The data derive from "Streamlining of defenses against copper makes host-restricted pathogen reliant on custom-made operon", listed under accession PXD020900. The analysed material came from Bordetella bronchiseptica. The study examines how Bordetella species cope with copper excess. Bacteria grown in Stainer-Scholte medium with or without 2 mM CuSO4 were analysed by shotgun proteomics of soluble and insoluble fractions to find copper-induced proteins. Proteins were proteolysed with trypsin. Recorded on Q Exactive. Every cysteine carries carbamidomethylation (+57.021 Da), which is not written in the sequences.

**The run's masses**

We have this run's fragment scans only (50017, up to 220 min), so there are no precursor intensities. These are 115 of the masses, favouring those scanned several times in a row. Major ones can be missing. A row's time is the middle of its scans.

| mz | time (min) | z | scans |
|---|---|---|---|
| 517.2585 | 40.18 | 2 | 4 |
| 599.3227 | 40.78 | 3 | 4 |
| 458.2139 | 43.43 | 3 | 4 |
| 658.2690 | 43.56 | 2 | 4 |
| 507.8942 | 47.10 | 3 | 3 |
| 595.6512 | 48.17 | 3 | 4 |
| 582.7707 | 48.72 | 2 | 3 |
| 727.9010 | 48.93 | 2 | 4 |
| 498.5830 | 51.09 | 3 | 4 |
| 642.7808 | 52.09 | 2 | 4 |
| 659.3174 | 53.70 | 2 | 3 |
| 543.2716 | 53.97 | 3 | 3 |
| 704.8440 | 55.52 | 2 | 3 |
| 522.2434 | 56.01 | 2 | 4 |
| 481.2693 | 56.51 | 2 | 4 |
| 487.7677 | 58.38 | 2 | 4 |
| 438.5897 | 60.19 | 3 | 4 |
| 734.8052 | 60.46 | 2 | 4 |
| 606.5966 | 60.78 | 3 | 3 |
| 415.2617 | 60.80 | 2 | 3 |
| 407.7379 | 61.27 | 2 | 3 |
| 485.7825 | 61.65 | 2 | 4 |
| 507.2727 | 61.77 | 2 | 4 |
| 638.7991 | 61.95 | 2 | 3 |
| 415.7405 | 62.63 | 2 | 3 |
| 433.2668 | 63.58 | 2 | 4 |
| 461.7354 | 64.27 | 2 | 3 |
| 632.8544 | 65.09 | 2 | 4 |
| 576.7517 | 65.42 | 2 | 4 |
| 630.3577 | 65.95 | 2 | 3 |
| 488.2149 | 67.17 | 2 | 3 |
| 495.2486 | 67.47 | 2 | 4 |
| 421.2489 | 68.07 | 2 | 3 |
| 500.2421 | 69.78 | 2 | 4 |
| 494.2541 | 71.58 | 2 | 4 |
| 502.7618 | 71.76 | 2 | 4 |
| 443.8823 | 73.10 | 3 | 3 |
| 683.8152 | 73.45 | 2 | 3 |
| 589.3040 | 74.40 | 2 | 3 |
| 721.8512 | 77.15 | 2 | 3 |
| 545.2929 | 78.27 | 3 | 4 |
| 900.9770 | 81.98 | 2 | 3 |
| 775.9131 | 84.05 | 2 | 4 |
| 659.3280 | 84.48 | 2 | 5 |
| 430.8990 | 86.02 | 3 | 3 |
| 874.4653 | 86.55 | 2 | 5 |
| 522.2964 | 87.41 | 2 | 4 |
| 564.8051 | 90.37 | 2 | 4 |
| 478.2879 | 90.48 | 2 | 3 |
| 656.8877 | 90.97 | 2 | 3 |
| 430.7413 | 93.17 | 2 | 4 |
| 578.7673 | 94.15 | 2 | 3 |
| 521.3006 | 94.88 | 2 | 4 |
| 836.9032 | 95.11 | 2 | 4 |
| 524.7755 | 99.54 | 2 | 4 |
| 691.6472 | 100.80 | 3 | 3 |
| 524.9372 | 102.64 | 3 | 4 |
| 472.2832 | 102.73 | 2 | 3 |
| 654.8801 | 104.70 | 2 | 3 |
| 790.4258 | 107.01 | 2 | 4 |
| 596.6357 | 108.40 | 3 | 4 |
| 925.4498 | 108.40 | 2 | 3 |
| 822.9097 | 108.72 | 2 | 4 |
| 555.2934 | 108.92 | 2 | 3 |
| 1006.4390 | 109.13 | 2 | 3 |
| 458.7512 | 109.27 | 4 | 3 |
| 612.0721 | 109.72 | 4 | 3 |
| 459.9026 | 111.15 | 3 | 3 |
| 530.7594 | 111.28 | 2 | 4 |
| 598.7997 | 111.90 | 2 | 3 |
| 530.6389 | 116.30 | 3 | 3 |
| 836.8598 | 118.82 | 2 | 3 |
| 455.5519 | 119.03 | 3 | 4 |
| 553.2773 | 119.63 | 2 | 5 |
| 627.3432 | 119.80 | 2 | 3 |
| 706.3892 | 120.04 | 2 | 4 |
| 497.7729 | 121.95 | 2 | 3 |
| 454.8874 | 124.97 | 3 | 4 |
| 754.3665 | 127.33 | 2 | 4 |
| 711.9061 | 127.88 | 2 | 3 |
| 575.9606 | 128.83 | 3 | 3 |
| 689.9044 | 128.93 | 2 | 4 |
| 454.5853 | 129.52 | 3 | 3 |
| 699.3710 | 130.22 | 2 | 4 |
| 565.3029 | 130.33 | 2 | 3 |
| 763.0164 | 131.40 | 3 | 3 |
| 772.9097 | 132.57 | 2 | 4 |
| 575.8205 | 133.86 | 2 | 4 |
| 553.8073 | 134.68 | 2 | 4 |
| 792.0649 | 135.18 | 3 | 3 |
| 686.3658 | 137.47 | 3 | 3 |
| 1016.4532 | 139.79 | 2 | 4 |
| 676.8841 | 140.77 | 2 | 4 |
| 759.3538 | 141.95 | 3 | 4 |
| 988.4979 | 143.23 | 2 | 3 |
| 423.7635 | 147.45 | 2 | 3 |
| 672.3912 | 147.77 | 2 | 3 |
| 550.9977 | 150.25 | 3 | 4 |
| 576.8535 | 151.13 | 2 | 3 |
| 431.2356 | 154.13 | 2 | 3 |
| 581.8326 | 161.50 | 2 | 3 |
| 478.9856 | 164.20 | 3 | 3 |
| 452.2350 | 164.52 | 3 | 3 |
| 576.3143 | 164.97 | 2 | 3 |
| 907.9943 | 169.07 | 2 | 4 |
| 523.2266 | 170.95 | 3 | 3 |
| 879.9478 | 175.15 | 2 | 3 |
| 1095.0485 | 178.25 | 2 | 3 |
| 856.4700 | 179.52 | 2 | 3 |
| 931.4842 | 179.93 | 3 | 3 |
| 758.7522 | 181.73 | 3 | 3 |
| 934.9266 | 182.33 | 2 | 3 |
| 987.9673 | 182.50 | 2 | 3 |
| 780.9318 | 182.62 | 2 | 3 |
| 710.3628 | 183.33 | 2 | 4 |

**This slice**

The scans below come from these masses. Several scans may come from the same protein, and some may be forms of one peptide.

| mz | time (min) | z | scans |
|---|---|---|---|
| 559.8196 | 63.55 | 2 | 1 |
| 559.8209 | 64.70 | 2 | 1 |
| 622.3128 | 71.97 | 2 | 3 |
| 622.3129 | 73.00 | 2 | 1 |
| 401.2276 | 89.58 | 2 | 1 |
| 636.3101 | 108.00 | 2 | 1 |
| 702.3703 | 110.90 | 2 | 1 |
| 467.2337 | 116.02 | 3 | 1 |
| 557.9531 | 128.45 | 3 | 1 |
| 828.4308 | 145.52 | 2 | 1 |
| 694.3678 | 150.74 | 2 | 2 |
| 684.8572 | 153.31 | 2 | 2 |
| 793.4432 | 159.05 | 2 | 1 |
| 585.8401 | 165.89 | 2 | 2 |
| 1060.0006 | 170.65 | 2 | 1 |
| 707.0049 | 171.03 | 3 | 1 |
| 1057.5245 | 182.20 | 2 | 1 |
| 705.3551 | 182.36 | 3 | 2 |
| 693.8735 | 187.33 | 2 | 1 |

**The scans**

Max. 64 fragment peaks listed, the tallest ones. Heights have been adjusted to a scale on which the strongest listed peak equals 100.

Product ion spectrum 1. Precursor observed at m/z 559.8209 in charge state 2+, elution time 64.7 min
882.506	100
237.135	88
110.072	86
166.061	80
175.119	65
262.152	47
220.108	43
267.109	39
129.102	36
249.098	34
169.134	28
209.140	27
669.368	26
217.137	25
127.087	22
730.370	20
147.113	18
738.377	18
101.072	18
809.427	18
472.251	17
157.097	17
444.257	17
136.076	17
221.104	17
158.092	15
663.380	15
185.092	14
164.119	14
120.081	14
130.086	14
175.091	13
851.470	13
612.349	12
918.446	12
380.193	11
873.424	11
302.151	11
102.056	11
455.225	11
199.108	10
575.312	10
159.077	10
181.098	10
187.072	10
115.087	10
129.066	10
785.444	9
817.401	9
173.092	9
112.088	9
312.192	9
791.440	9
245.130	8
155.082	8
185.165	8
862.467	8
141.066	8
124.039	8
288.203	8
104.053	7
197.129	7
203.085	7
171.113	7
Sequence: VHPTLVPAER
Estimated confidence: high
Not ruled out: -
Source protein: Homoserine dehydrogenase (L490_1718, A0ABR4RE89)
Identified fragments:
102.056: imm. E
110.072: imm. H
112.088: imm. R-NH3
158.092: y1-NH3
175.119: y1
209.140: a2
237.135: b2
312.192: int(PTL)
455.225: y4-NH3
472.251: y4
882.506: y8

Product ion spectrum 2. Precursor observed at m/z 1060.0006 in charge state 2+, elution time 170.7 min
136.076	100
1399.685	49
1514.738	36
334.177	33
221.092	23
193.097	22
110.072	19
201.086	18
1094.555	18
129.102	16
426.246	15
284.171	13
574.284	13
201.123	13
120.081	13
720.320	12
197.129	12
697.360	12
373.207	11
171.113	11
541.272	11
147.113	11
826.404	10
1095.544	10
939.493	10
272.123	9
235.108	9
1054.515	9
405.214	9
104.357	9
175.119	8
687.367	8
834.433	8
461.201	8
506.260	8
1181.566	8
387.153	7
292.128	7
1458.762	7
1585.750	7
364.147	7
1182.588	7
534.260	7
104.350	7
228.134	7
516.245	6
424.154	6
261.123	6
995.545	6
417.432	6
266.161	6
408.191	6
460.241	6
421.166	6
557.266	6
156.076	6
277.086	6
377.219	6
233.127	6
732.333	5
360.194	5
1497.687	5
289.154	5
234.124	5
Sequence: LGYAEADPTFDIEGVDAAHK
Estimated confidence: very high
Not ruled out: -
Source protein: Homoserine dehydrogenase (L490_1718, A0ABR4RE89)
Identified fragments:
110.072: imm. H
120.081: imm. F
129.102: y1-H2O
136.076: imm. Y
147.113: y1
171.113: b2
193.097: int(GY-CO)
201.086: int(AE)
221.092: int(GY)
235.108: int(YA)
266.161: y2-H2O
272.123: int(AEA)
284.171: y2
292.128: int(GYA)
334.177: b3
377.219: a4
387.153: int(AEAD)
405.214: b4
426.246: y4
461.201: int(DPTF)
506.260: a5
516.245: b5-H2O
534.260: b5
541.272: y5
574.284: int(PTFDI)
697.360: y7
720.320: b7
826.404: y8
939.493: y9
1054.515: y10
1399.685: y13
1497.687: y14-NH3
1585.750: y15

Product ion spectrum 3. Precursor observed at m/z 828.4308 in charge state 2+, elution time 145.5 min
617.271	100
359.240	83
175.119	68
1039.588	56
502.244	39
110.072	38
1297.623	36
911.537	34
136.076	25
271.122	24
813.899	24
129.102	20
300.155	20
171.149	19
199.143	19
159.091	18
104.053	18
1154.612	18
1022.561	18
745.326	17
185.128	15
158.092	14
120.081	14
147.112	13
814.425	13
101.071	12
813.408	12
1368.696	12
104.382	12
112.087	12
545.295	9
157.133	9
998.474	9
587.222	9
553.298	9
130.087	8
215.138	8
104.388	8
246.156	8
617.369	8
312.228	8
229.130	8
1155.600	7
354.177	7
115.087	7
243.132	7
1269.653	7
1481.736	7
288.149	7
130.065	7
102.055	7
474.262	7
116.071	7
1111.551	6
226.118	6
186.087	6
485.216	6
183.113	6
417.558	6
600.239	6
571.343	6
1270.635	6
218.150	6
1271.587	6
Sequence: MRVDDQPGVLADIAR
Estimated confidence: very high
Not ruled out: -
Source protein: Homoserine dehydrogenase (L490_1718, A0ABR4RE89)
Identified fragments:
101.071: imm. Q
104.053: imm. M
112.087: imm. R-NH3
157.133: int(LA-CO)
158.092: y1-NH3
175.119: y1
185.128: int(LA)
226.118: int(QP)
229.130: y2-NH3
246.156: y2
271.122: b2-NH3
288.149: b2
300.155: int(LAD)
359.240: y3
474.262: y4
485.216: b4-NH3
502.244: b4
545.295: y5
553.298: int(PGVLAD)
600.239: b5-NH3
617.271: b5
745.326: b6
911.537: y9
998.474: b9
1022.561: y10-NH3
1039.588: y10
1111.551: b10
1154.612: y11
1269.653: y12
1297.623: b12
1368.696: y13
1481.736: b14

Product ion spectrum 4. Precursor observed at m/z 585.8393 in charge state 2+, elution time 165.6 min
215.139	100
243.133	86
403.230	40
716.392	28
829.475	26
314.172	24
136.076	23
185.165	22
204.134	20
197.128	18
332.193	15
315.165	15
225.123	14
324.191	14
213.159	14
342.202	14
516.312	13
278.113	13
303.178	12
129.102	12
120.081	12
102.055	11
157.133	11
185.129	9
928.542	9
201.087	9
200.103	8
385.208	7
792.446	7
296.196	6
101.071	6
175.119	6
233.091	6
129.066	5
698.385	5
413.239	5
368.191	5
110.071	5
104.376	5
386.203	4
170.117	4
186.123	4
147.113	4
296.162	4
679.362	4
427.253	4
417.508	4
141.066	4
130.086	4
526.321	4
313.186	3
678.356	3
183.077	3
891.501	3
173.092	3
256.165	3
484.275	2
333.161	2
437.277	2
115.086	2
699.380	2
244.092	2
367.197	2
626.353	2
Sequence: ELVLEAIAQGK
Estimated confidence: very high
Not ruled out: -
Source protein: Homoserine dehydrogenase (L490_1718, A0ABR4RE89)
Identified fragments:
101.071: imm. Q
102.055: a1
129.102: y1-H2O
130.086: y1-NH3
147.113: y1
157.133: int(AI-CO)
173.092: int(EA-CO)
183.077: int(EA-H2O)
185.129: int(AI)
185.165: int(LV-CO)
186.123: y2-H2O
200.103: int(AQ)
201.087: int(EA)
204.134: y2
213.159: int(LV)
215.139: a2
225.123: b2-H2O
243.133: b2
256.165: int(AIA)
296.162: int(LEA-H2O)
313.186: int(IAQ)
314.172: int(LEA)
315.165: y3-NH3
324.191: b3-H2O
332.193: y3
342.202: b3
385.208: int(EAIA)
386.203: y4-NH3
403.230: y4
413.239: int(VLEA)
427.253: int(LEAI)
437.277: b4-H2O
516.312: y5
698.385: y7-H2O
716.392: y7
829.475: y8
928.542: y9

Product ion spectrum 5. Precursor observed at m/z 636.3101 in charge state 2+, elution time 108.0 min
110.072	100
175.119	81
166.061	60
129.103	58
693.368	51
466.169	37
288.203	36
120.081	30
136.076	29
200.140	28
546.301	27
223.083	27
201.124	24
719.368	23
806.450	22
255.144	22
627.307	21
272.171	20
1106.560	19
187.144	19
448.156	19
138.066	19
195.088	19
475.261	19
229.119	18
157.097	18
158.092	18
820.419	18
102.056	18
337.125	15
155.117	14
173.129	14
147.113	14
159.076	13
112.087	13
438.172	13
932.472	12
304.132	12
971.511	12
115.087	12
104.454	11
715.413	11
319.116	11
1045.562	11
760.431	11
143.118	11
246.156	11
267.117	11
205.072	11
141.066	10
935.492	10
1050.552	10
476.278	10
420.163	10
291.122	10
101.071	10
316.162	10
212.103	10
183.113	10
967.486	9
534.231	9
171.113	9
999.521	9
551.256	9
Sequence: (fo)-HGNEIFAAASAR
Estimated confidence: high
Not ruled out: -
Source protein: Homoserine dehydrogenase (L490_1718, A0ABR4RE89)
Identified fragments:
102.056: imm. E
110.072: imm. H
112.087: imm. R-NH3
120.081: imm. F
138.066: a1
141.066: int(AS-H2O)
158.092: y1-NH3
159.076: int(AS)
166.061: b1
175.119: y1
195.088: a2
205.072: b2-H2O
223.083: b2
246.156: y2
316.162: y3-NH3
319.116: b3-H2O
337.125: b3
438.172: a4
448.156: b4-H2O
466.169: b4
475.261: y5
546.301: y6
627.307: precursor-H2O²⁺
693.368: y7
806.450: y8
935.492: y9
1106.560: y11

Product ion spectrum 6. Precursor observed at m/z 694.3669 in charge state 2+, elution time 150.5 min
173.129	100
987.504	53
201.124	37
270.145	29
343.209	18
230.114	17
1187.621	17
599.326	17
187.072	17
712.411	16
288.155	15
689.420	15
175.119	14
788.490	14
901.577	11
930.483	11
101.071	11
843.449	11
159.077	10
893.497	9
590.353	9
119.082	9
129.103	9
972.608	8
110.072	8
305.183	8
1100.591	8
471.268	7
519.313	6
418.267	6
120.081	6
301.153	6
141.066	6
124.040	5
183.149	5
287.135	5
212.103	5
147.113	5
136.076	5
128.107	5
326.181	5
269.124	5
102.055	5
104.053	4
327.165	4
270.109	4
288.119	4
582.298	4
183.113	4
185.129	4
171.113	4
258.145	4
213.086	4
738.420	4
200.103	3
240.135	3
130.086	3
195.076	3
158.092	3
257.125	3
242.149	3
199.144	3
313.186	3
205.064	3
Sequence: SISIGSMIQQPAR
Estimated confidence: high
Not ruled out: -
Source protein: Homoserine dehydrogenase (L490_1718, A0ABR4RE89)
Identified fragments:
101.071: imm. Q
104.053: imm. M
158.092: y1-NH3
171.113: int(IG)
173.129: a2
175.119: y1
183.113: b2-H2O
201.124: b2
240.135: int(SIG-H2O)
242.149: int(IQ)
257.125: int(QQ)
258.145: int(SIG)
270.145: b3-H2O
288.155: b3
326.181: y3-NH3
343.209: y3
471.268: y4
582.298: y5-NH3
599.326: y5
712.411: y6
843.449: y7
930.483: y8
987.504: y9
1100.591: y10
1187.621: y11
Another precursor seems to contribute: GETQALVVATLGTK, charge 2, m/z 694.39; its peaks: y1 147.113, b2 187.072, b3 288.119, y3 305.183, y4 418.267, y5 519.313, y6 590.353, y7 689.420, y8 788.490, y9 901.577, y10 972.608

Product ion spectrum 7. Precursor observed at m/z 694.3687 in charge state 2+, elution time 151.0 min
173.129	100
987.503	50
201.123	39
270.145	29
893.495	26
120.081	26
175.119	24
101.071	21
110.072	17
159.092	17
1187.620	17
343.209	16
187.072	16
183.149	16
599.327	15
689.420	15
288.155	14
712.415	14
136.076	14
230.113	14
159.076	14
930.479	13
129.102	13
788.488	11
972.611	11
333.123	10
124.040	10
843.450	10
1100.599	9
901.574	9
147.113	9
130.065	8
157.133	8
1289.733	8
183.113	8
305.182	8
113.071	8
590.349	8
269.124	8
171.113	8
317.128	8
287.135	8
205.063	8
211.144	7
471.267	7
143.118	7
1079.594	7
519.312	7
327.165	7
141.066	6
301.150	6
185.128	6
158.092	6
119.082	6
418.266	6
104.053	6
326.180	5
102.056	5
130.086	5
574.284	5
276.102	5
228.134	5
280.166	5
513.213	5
The same precursor as scan 6. The peaks in common include scan 6's y3, y4, y5, y6, y7, y8, y9 and y11.
Sequence: SISIGSMIQQPAR
Estimated confidence: very high
Not ruled out: -
Source protein: Homoserine dehydrogenase (L490_1718, A0ABR4RE89)
Identified fragments:
101.071: imm. Q
104.053: imm. M
143.118: int(IG-CO)
158.092: y1-NH3
171.113: int(IG)
173.129: a2
175.119: y1
183.113: b2-H2O
201.123: b2
270.145: b3-H2O
276.102: int(GSM)
288.155: b3
326.180: y3-NH3
343.209: y3
471.267: y4
599.327: y5
712.415: y6
843.450: y7
930.479: y8
987.503: y9
1187.620: y11

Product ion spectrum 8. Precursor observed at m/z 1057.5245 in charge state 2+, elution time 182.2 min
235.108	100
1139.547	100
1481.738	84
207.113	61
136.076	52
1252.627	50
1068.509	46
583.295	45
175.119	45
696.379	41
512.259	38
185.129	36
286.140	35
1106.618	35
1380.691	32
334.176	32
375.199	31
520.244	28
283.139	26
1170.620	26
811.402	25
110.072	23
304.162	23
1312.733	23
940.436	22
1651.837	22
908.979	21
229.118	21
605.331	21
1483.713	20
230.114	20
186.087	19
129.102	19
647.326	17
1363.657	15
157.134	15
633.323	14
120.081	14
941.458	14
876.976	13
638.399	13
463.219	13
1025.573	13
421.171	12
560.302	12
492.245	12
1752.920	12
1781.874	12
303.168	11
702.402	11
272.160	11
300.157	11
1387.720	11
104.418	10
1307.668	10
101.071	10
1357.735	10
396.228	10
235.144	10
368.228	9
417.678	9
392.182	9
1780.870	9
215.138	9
Sequence: AYVEGITQLAQEDIAHAER
Estimated confidence: very high
Not ruled out: -
Source protein: Homoserine dehydrogenase (L490_1718, A0ABR4RE89)
Identified fragments:
101.071: imm. Q
110.072: imm. H
136.076: imm. Y
157.134: int(LA-CO)
175.119: y1
185.129: int(LA)
207.113: a2
215.138: int(IT)
229.118: int(VE)
230.114: int(TQ)
235.108: b2
272.160: int(GIT)
286.140: int(VEG)
300.157: int(EGI)
304.162: y2
334.176: b3
375.199: y3
392.182: int(YVE)
463.219: b4
492.245: a5
512.259: y4
520.244: b5
583.295: y5
605.331: a6
633.323: b6
696.379: y6
811.402: y7
1068.509: y9
1139.547: y10
1252.627: y11
1363.657: y12-NH3
1380.691: y12
1481.738: y13
1651.837: y15
1780.870: y16
1781.874: y16+i

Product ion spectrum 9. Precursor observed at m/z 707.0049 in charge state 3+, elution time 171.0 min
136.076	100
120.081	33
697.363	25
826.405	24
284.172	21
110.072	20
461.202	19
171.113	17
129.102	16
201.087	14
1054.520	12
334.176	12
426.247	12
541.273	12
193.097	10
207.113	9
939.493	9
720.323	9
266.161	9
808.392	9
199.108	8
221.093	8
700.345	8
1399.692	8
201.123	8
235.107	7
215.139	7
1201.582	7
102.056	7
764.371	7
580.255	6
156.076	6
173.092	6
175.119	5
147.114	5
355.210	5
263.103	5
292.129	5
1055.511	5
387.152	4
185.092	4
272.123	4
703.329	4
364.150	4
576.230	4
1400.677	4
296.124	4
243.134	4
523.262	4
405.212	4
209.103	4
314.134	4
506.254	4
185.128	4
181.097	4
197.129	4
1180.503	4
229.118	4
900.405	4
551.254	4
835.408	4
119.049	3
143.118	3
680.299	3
Same neutral mass as scan 2, in a different charge state and at about the same time. The peaks in common include that scan's y2, y4, y5, y7, y8, y9, y10 and y13.
Sequence: LGYAEADPTFDIEGVDAAHK
Estimated confidence: very high
Not ruled out: -
Source protein: Homoserine dehydrogenase (L490_1718, A0ABR4RE89)
Identified fragments:
102.056: imm. E
110.072: imm. H
120.081: imm. F
129.102: y1-H2O
136.076: imm. Y
143.118: a2
147.114: y1
171.113: b2
173.092: int(AE-CO)
181.097: int(PT-H2O)
193.097: int(GY-CO)
199.108: int(PT)
201.087: int(AE)
201.123: int(DI-CO)
207.113: int(YA-CO)
209.103: int(AH)
215.139: int(IE-CO)
221.093: int(GY)
229.118: int(DI)
235.107: int(YA)
243.134: int(IE)
263.103: int(FD)
266.161: y2-H2O
272.123: int(AEA)
284.172: y2
292.129: int(GYA)
296.124: int(DPT-H2O)
314.134: int(DPT)
334.176: b3
355.210: y3
364.150: int(YAE)
387.152: int(AEAD)
405.212: b4
426.247: y4
461.202: int(DPTF)
523.262: y5-H2O
541.273: y5
697.363: y7
700.345: y13²⁺
703.329: int(PTFDIE)
720.323: b7
808.392: y8-H2O
826.405: y8
900.405: b9-H2O
939.493: y9
1054.520: y10
1180.503: b11
1201.582: y11
1399.692: y13

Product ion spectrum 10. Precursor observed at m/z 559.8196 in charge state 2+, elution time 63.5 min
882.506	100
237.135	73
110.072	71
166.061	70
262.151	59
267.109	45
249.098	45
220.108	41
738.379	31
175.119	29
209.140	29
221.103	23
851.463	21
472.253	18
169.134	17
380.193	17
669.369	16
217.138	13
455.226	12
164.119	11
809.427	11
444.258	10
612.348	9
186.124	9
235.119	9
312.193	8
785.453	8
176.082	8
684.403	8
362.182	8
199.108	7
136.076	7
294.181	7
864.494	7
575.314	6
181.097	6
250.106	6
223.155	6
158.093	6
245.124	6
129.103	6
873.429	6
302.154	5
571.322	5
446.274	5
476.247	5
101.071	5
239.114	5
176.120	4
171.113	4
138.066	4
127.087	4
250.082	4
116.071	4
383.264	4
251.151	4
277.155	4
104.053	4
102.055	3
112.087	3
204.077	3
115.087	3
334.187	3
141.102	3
The same precursor as scan 1. Shared peaks include scan 1's b2, y1, y4 and y8.
Sequence: VHPTLVPAER
Estimated confidence: very high
Not ruled out: -
Source protein: Homoserine dehydrogenase (L490_1718, A0ABR4RE89)
Identified fragments:
102.055: imm. E
110.072: imm. H
112.087: imm. R-NH3
158.093: y1-NH3
175.119: y1
209.140: a2
237.135: b2
294.181: int(PTL-H2O)
312.193: int(PTL)
334.187: b3
455.226: y4-NH3
472.253: y4
571.322: y5
684.403: y6
785.453: y7
864.494: y8-H2O
882.506: y8
Another precursor seems to contribute: EHIYVVDSR, charge 2, m/z 559.28; its peaks: y2 262.151, b2 267.109, b3 380.193, y4 476.247, y5 575.314, y6 738.379, y7 851.463

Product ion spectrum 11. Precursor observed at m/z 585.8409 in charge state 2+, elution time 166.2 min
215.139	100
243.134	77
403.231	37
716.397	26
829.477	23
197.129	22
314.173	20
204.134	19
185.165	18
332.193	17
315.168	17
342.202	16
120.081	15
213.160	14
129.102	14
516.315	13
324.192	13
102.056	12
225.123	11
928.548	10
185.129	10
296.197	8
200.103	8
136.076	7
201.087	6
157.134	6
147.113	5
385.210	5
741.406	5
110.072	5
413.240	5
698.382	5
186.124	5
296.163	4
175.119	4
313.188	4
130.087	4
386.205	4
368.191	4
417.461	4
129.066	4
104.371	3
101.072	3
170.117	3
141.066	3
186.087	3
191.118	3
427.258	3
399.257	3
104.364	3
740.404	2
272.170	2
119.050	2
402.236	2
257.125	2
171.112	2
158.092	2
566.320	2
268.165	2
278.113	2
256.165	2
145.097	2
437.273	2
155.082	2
The same precursor as scan 4. The peaks in common include scan 4's y1, y2, y3, y4, y5, y7, y8 and y9.
Sequence: ELVLEAIAQGK
Estimated confidence: very high
Not ruled out: -
Source protein: Homoserine dehydrogenase (L490_1718, A0ABR4RE89)
Identified fragments:
101.072: imm. Q
102.056: a1
129.102: y1-H2O
130.087: y1-NH3
147.113: y1
157.134: int(AI-CO)
158.092: int(QG-CO)
185.129: int(AI)
185.165: int(LV-CO)
186.087: int(QG)
186.124: y2-H2O
200.103: int(AQ)
201.087: int(EA)
204.134: y2
213.160: int(LV)
215.139: a2
225.123: b2-H2O
243.134: b2
256.165: int(AIA)
257.125: int(AQG)
296.163: int(LEA-H2O)
313.188: int(IAQ)
314.173: int(LEA)
315.168: y3-NH3
324.192: b3-H2O
332.193: y3
342.202: b3
385.210: int(EAIA)
386.205: y4-NH3
403.231: y4
413.240: int(VLEA)
427.258: int(LEAI)
437.273: b4-H2O
516.315: y5
566.320: b5-H2O
698.382: y7-H2O
716.397: y7
829.477: y8
928.548: y9

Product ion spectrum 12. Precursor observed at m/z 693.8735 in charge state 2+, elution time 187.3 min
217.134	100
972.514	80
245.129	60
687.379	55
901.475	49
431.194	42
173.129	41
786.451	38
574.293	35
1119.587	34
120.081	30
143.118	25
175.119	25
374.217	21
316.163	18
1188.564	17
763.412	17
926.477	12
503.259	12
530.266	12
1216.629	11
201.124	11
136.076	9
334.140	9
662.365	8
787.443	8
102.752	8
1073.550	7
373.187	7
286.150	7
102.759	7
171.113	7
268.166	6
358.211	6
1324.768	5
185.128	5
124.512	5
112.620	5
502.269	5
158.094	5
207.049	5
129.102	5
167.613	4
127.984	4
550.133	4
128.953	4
Sequence: GLPFADVLAEAQR
Estimated confidence: very high
Not ruled out: -
Source protein: Homoserine dehydrogenase (L490_1718, A0ABR4RE89)
Identified fragments:
120.081: imm. F
143.118: a2
158.094: y1-NH3
171.113: b2
175.119: y1
185.128: int(LA)
217.134: int(PF-CO)
245.129: int(PF)
268.166: b3
286.150: y2-NH3
334.140: int(FAD)
358.211: int(LPF)
374.217: y3
431.194: int(PFAD)
503.259: y4
530.266: int(PFADV)
574.293: y5
687.379: y6
786.451: y7
901.475: y8
972.514: y9
1119.587: y10
1216.629: y11
Another precursor seems to contribute: SIDFYTSVLGMR, charge 2, m/z 694.85; its peaks: b2 201.124, y6 662.365, y7 763.412, y8 926.477, y9 1073.550

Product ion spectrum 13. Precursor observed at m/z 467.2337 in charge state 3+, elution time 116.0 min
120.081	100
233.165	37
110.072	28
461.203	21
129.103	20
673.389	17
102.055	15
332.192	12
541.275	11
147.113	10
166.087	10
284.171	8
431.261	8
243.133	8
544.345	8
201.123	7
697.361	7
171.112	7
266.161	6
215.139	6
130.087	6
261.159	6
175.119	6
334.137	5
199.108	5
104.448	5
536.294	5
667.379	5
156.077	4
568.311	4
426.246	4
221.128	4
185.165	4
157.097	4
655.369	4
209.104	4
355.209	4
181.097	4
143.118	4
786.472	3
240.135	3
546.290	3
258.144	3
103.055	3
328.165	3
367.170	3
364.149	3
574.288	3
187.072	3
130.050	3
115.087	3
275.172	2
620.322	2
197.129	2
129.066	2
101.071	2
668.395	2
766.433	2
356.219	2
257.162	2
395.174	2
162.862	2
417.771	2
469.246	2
Compared with scan 2, this peptide measures about 719.31 Da lighter. Shared peaks include that scan's y1, y2, y4, y5 and y7.
Sequence: PTFDIEGVDAAHK
Estimated confidence: very high
Not ruled out: -
Source protein: Homoserine dehydrogenase (L490_1718, A0ABR4RE89)
Identified fragments:
102.055: imm. E
110.072: imm. H
120.081: imm. F
129.103: y1-H2O
130.087: y1-NH3
147.113: y1
157.097: int(GV)
171.112: a2
181.097: b2-H2O
187.072: int(EG)
199.108: b2
209.104: int(AH)
215.139: int(IE-CO)
243.133: int(IE)
266.161: y2-H2O
284.171: y2
328.165: b3-H2O
355.209: y3
364.149: int(TFD)
426.246: y4
461.203: b4
541.275: y5
546.290: a5
574.288: b5
697.361: y7

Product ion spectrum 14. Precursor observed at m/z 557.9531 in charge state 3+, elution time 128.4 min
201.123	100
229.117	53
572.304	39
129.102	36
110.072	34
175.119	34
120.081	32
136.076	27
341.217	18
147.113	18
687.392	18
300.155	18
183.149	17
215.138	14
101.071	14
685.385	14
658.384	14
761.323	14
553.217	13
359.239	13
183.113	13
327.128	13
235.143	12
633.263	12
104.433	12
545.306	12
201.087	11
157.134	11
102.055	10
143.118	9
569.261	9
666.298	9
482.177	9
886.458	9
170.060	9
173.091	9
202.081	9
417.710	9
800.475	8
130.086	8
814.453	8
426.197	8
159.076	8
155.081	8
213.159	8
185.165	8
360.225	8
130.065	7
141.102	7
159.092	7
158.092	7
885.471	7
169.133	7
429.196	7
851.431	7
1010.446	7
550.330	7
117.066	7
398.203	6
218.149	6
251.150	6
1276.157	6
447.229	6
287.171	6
Compared with scan 3, the neutral mass is about 15.99 Da heavier. The peaks in common include that scan's y1, y3 and y5. Shifted by that mass: that scan's b5 to 633.263, b6 to 761.323.
Sequence: M(ox)RVDDQPGVLADIAR
Estimated confidence: high
Not ruled out: -
Source protein: Homoserine dehydrogenase (L490_1718, A0ABR4RE89)
Identified fragments:
101.071: imm. Q
158.092: y1-NH3
175.119: y1
359.239: y3
545.306: y5
633.263: b5
658.384: y6
761.323: b6
Another precursor seems to contribute: DLAEIPDNVK, charge 2, m/z 557.29; its peaks: y1 147.113, b2 229.117, b3 300.155, y3 360.225, b4 429.196, y5 572.304, y6 685.385, y8 885.471

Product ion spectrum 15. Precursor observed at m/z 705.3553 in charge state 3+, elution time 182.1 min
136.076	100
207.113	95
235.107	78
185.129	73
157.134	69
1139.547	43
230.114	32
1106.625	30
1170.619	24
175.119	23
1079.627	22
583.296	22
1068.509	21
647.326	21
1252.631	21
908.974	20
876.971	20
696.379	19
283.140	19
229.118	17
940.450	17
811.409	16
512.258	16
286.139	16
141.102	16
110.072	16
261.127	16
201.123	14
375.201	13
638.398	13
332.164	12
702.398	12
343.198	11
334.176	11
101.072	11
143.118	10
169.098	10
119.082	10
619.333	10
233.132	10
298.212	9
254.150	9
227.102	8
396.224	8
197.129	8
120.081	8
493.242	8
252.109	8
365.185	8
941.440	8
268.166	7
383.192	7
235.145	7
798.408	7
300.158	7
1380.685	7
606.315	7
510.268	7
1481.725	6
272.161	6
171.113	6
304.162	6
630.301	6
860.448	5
Same neutral mass as scan 8, in a different charge state and at about the same time. The peaks in common include that scan's y5, y6, y7, y9, y10, y11, y12 and y13.
Sequence: AYVEGITQLAQEDIAHAER
Estimated confidence: very high
Not ruled out: -
Source protein: Homoserine dehydrogenase (L490_1718, A0ABR4RE89)
Identified fragments:
101.072: imm. Q
110.072: imm. H
136.076: imm. Y
143.118: int(GI-CO)
157.134: int(LA-CO)
171.113: int(GI)
175.119: y1
185.129: int(LA)
201.123: int(VE-CO)
207.113: a2
229.118: int(VE)
230.114: int(TQ)
235.107: b2
254.150: int(GIT-H2O)
272.161: int(GIT)
286.139: int(VEG)
300.158: int(EGI)
304.162: y2
334.176: b3
343.198: int(ITQ)
375.201: y3
512.258: y4
583.296: y5
696.379: y6
811.409: y7
940.450: y8
1068.509: y9
1139.547: y10
1252.631: y11
1380.685: y12
1481.725: y13

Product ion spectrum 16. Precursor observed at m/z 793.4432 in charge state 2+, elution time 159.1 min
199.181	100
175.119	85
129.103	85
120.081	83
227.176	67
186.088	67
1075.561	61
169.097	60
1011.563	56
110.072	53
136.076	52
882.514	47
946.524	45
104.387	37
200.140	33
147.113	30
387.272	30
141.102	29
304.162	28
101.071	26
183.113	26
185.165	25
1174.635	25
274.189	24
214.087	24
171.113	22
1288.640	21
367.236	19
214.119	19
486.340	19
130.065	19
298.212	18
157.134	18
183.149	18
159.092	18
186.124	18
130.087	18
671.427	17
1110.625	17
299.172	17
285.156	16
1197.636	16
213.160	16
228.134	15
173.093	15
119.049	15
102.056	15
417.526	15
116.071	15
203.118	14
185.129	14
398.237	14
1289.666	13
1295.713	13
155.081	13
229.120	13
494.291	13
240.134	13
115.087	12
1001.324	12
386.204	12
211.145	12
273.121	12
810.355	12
Sequence: LLANVEGAM(ox)NAVLVR
Estimated confidence: very high
Not ruled out: -
Source protein: Homoserine dehydrogenase (L490_1718, A0ABR4RE89)
Identified fragments:
102.056: imm. E
175.119: y1
199.181: a2
227.176: b2
274.189: y2
285.156: int(ANV)
298.212: b3
299.172: int(LAN)
387.272: y3
486.340: y4
494.291: b5-NH3
671.427: y6
882.514: y9-CH4SO
946.524: y9
1011.563: y10-CH4SO
1075.561: y10
1110.625: y11-CH4SO
1174.635: y11
1295.713: y13-CH4SO

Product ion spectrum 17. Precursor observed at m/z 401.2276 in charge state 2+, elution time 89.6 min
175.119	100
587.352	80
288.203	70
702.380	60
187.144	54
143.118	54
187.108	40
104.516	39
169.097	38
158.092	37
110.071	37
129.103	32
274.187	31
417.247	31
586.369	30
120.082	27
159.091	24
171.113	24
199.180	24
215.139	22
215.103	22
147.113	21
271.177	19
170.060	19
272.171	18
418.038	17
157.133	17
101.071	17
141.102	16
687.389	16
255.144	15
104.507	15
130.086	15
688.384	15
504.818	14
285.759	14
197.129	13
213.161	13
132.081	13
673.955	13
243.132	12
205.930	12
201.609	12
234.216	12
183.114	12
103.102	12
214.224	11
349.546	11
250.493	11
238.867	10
Sequence: VDGIELR
Estimated confidence: very high
Not ruled out: -
Source protein: Homoserine dehydrogenase (L490_1718, A0ABR4RE89)
Identified fragments:
158.092: y1-NH3
175.119: y1
187.108: a2
215.103: b2
271.177: y2-NH3
288.203: y2
417.247: y3
587.352: y5
702.380: y6

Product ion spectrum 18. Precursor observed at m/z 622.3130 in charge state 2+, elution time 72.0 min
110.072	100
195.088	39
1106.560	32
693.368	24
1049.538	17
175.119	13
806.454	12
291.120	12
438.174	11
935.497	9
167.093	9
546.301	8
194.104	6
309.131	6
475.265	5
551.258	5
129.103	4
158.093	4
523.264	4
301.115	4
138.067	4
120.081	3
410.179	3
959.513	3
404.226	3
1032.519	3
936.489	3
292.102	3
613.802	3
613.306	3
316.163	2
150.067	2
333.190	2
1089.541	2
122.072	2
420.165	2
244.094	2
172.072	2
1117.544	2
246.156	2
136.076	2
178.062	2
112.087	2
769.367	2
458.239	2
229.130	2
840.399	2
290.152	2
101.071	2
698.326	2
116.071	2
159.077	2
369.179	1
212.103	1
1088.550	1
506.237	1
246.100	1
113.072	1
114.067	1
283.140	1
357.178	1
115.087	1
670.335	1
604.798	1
Against scan 5, this peptide measures about 27.99 Da lighter. The peaks in common include scan 5's y1, y2, y5, y6, y7, y8, y9 and y11. Moved by the same mass: scan 5's b2 to 195.088, b3 to 309.131, b4 to 438.174.
Sequence: HGNEIFAAASAR
Estimated confidence: very high
Not ruled out: -
Source protein: Homoserine dehydrogenase (L490_1718, A0ABR4RE89)
Identified fragments:
110.072: imm. H
112.087: imm. R-NH3
120.081: imm. F
158.093: y1-NH3
159.077: int(AS)
167.093: a2
172.072: int(GN)
175.119: y1
195.088: b2
229.130: y2-NH3
244.094: int(NE)
246.156: y2
290.152: int(FAA)
291.120: b3-H2O
292.102: b3-NH3
301.115: int(GNE)
309.131: b3
316.163: y3-NH3
333.190: y3
357.178: int(NEI)
404.226: y4
410.179: a4
420.165: b4-H2O
438.174: b4
458.239: y5-NH3
475.265: y5
523.264: a5
546.301: y6
551.258: b5
613.306: precursor-H2O²⁺
613.802: precursor-NH3²⁺
670.335: a6
693.368: y7
698.326: b6
769.367: b7
806.454: y8
840.399: b8
935.497: y9
1032.519: y10-NH3
1049.538: y10
1088.550: y11-H2O
1089.541: y11-NH3
1106.560: y11

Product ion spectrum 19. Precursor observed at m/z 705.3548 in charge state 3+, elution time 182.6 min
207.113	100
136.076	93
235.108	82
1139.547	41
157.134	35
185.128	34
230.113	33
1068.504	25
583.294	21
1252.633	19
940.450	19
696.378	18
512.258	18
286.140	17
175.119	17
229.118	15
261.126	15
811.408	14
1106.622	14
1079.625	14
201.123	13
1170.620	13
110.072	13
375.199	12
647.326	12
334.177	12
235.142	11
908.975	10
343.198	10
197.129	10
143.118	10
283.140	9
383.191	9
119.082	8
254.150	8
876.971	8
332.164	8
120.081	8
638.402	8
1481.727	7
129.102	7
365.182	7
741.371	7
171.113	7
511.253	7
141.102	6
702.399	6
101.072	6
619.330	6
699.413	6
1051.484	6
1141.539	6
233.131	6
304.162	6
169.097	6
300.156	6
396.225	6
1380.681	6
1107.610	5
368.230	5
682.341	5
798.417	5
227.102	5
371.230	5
The same precursor as scan 15. Shared peaks include that scan's y6, y7, y8, y9, y10, y11, y12 and y13.
Sequence: AYVEGITQLAQEDIAHAER
Estimated confidence: very high
Not ruled out: -
Source protein: Homoserine dehydrogenase (L490_1718, A0ABR4RE89)
Identified fragments:
101.072: imm. Q
110.072: imm. H
136.076: imm. Y
143.118: int(GI-CO)
157.134: int(LA-CO)
171.113: int(GI)
175.119: y1
185.128: int(LA)
201.123: int(VE-CO)
207.113: a2
229.118: int(VE)
230.113: int(TQ)
235.108: b2
286.140: int(VEG)
300.156: int(EGI)
304.162: y2
334.177: b3
343.198: int(ITQ)
375.199: y3
512.258: y4
583.294: y5
682.341: y12-NH3²⁺
696.378: y6
741.371: y13²⁺
811.408: y7
940.450: y8
1051.484: y9-NH3
1068.504: y9
1139.547: y10
1252.633: y11
1380.681: y12
1481.727: y13

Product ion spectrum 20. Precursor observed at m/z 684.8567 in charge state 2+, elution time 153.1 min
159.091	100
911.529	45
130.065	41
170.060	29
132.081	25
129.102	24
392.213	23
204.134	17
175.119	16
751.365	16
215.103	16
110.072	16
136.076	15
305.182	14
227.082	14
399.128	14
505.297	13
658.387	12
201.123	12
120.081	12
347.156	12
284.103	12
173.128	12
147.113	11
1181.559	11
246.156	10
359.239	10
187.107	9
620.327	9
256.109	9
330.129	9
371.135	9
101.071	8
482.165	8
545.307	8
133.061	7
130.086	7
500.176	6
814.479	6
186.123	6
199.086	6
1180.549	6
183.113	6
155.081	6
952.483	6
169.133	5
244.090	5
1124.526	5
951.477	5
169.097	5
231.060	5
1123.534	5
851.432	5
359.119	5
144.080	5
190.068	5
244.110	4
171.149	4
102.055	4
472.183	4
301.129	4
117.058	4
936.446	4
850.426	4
Against scan 3, the neutral mass is about 287.15 Da lighter. The peaks in common include that scan's y1, y2, y3, y5 and y9. Shifted by that mass: that scan's b4 to 215.103 (b2 here), b5 to 330.129 (b3 here).
Sequence: VDDQPGVLADIAR
Estimated confidence: very high
Not ruled out: -
Source protein: Homoserine dehydrogenase (L490_1718, A0ABR4RE89)
Identified fragments:
101.071: imm. Q
175.119: y1
187.107: a2
215.103: b2
246.156: y2
330.129: b3
359.239: y3
545.307: y5
658.387: y6
814.479: y8
911.529: y9
Another precursor seems to contribute: WGGDTVMDLSTGK, charge 2, m/z 683.82; its peaks: y1 147.113, y2 204.134, b2 244.110, b3 301.129, y3 305.182, y4 392.213, y5 505.297, y6 620.327, y7 751.365, y9 951.477, y11 1123.534, y12 1180.549

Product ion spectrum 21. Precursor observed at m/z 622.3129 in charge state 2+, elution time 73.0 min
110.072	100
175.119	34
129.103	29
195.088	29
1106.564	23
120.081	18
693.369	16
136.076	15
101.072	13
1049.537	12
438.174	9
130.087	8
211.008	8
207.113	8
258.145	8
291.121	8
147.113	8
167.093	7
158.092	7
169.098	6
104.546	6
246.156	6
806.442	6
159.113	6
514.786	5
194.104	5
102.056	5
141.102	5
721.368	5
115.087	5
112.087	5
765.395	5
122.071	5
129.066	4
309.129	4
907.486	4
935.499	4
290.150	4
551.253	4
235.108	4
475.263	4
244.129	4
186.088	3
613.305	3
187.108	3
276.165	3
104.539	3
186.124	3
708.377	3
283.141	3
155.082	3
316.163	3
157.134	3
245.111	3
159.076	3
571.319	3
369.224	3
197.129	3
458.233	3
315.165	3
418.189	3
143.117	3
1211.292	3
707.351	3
Same precursor as scan 18. Recurring here: that scan's b5, y1, y2, y5, y7, y9, y10 and y11.
Sequence: HGNEIFAAASAR
Estimated confidence: very high
Not ruled out: -
Source protein: Homoserine dehydrogenase (L490_1718, A0ABR4RE89)
Identified fragments:
102.056: imm. E
110.072: imm. H
112.087: imm. R-NH3
120.081: imm. F
158.092: y1-NH3
159.076: int(AS)
167.093: a2
175.119: y1
195.088: b2
246.156: y2
290.150: int(FAA)
291.121: b3-H2O
309.129: b3
316.163: y3-NH3
438.174: b4
458.233: y5-NH3
475.263: y5
551.253: b5
613.305: precursor-H2O²⁺
693.369: y7
935.499: y9
1049.537: y10
1106.564: y11

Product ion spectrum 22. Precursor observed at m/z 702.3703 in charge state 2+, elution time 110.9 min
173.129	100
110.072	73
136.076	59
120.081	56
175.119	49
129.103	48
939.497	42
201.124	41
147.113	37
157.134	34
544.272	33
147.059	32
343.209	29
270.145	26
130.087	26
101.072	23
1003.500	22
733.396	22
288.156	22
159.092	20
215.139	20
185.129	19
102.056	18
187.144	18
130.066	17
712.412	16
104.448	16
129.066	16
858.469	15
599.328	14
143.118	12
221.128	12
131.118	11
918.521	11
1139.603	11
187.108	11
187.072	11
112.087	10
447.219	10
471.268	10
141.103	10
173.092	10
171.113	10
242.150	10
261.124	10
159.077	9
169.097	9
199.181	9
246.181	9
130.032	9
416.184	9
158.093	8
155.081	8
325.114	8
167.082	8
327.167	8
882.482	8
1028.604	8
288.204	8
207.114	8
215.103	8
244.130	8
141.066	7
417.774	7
Against scan 7, the neutral mass is about 16.00 Da heavier. Recurring here: that scan's b2, b3, y1, y3, y4, y5 and y6. Shifted by that mass: scan 7's y9 to 1003.500.
Sequence: SISIGSM(ox)IQQPAR
Estimated confidence: very high
Not ruled out: -
Source protein: Homoserine dehydrogenase (L490_1718, A0ABR4RE89)
Identified fragments:
101.072: imm. Q
112.087: imm. R-NH3
158.093: y1-NH3
173.129: a2
175.119: y1
201.124: b2
270.145: b3-H2O
288.156: b3
343.209: y3
471.268: y4
599.328: y5
712.412: y6
882.482: y8-CH4SO
939.497: y9-CH4SO
1003.500: y9

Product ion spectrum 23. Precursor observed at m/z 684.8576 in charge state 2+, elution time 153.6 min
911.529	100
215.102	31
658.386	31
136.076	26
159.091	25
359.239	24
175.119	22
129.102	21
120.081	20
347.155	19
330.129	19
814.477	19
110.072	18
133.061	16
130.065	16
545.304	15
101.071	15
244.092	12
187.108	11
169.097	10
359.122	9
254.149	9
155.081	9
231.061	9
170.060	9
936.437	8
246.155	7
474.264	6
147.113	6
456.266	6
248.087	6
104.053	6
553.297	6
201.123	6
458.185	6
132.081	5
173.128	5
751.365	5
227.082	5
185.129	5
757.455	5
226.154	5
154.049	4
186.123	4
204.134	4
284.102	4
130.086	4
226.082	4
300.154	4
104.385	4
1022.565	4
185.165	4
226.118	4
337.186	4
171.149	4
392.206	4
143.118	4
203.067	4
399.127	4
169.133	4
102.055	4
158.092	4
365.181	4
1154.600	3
The same precursor as scan 20. Shared peaks include scan 20's b3, y1, y2, y3, y5, y6, y8 and y9.
Sequence: VDDQPGVLADIAR
Estimated confidence: very high
Not ruled out: -
Source protein: Homoserine dehydrogenase (L490_1718, A0ABR4RE89)
Identified fragments:
101.071: imm. Q
155.081: int(PG)
158.092: y1-NH3
175.119: y1
185.129: int(LA)
187.108: a2
203.067: int(DD-CO)
215.102: b2
226.118: int(QP)
231.061: int(DD)
244.092: int(DQ)
246.155: y2
254.149: int(PGV)
300.154: int(LAD)
330.129: b3
359.239: y3
456.266: y9²⁺
458.185: b4
474.264: y4
545.304: y5
553.297: int(PGVLAD)
658.386: y6
757.455: y7
814.477: y8
911.529: y9
1022.565: y10-NH3

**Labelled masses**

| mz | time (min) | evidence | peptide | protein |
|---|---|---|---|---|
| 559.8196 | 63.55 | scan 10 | VHPTLVPAER | Homoserine dehydrogenase (A0ABR4RE89) |
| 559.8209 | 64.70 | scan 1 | VHPTLVPAER | Homoserine dehydrogenase (A0ABR4RE89) |
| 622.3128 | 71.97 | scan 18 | HGNEIFAAASAR | Homoserine dehydrogenase (A0ABR4RE89) |
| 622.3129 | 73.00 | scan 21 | HGNEIFAAASAR | Homoserine dehydrogenase (A0ABR4RE89) |
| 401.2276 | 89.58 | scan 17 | VDGIELR | Homoserine dehydrogenase (A0ABR4RE89) |
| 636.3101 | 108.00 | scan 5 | (fo)-HGNEIFAAASAR | Homoserine dehydrogenase (A0ABR4RE89) |
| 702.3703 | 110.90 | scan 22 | SISIGSM(ox)IQQPAR | Homoserine dehydrogenase (A0ABR4RE89) |
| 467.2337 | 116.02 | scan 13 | PTFDIEGVDAAHK | Homoserine dehydrogenase (A0ABR4RE89) |
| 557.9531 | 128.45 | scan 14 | M(ox)RVDDQPGVLADIAR | Homoserine dehydrogenase (A0ABR4RE89) |
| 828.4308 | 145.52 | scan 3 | MRVDDQPGVLADIAR | Homoserine dehydrogenase (A0ABR4RE89) |
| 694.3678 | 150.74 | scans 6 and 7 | SISIGSMIQQPAR | Homoserine dehydrogenase (A0ABR4RE89) |
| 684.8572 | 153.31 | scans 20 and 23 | VDDQPGVLADIAR | Homoserine dehydrogenase (A0ABR4RE89) |
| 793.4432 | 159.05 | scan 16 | LLANVEGAM(ox)NAVLVR | Homoserine dehydrogenase (A0ABR4RE89) |
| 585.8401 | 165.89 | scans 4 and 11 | ELVLEAIAQGK | Homoserine dehydrogenase (A0ABR4RE89) |
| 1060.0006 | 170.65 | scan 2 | LGYAEADPTFDIEGVDAAHK | Homoserine dehydrogenase (A0ABR4RE89) |
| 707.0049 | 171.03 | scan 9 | LGYAEADPTFDIEGVDAAHK | Homoserine dehydrogenase (A0ABR4RE89) |
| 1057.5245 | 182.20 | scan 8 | AYVEGITQLAQEDIAHAER | Homoserine dehydrogenase (A0ABR4RE89) |
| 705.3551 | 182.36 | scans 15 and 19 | AYVEGITQLAQEDIAHAER | Homoserine dehydrogenase (A0ABR4RE89) |
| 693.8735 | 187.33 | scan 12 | GLPFADVLAEAQR | Homoserine dehydrogenase (A0ABR4RE89) |

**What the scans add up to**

- Scans 1, 2, 3, 4, 5, 6, 7, 8, 9, 10, 11, 12, 13, 14, 15, 16, 17, 18, 19, 20, 21, 22 and 23: 12 peptides of Homoserine dehydrogenase (L490_1718, A0ABR4RE89). These scans cover residues 88-98, 111-122, 173-205, 223-241, 256-287, 358-372 and 378-390 of its 434 residues.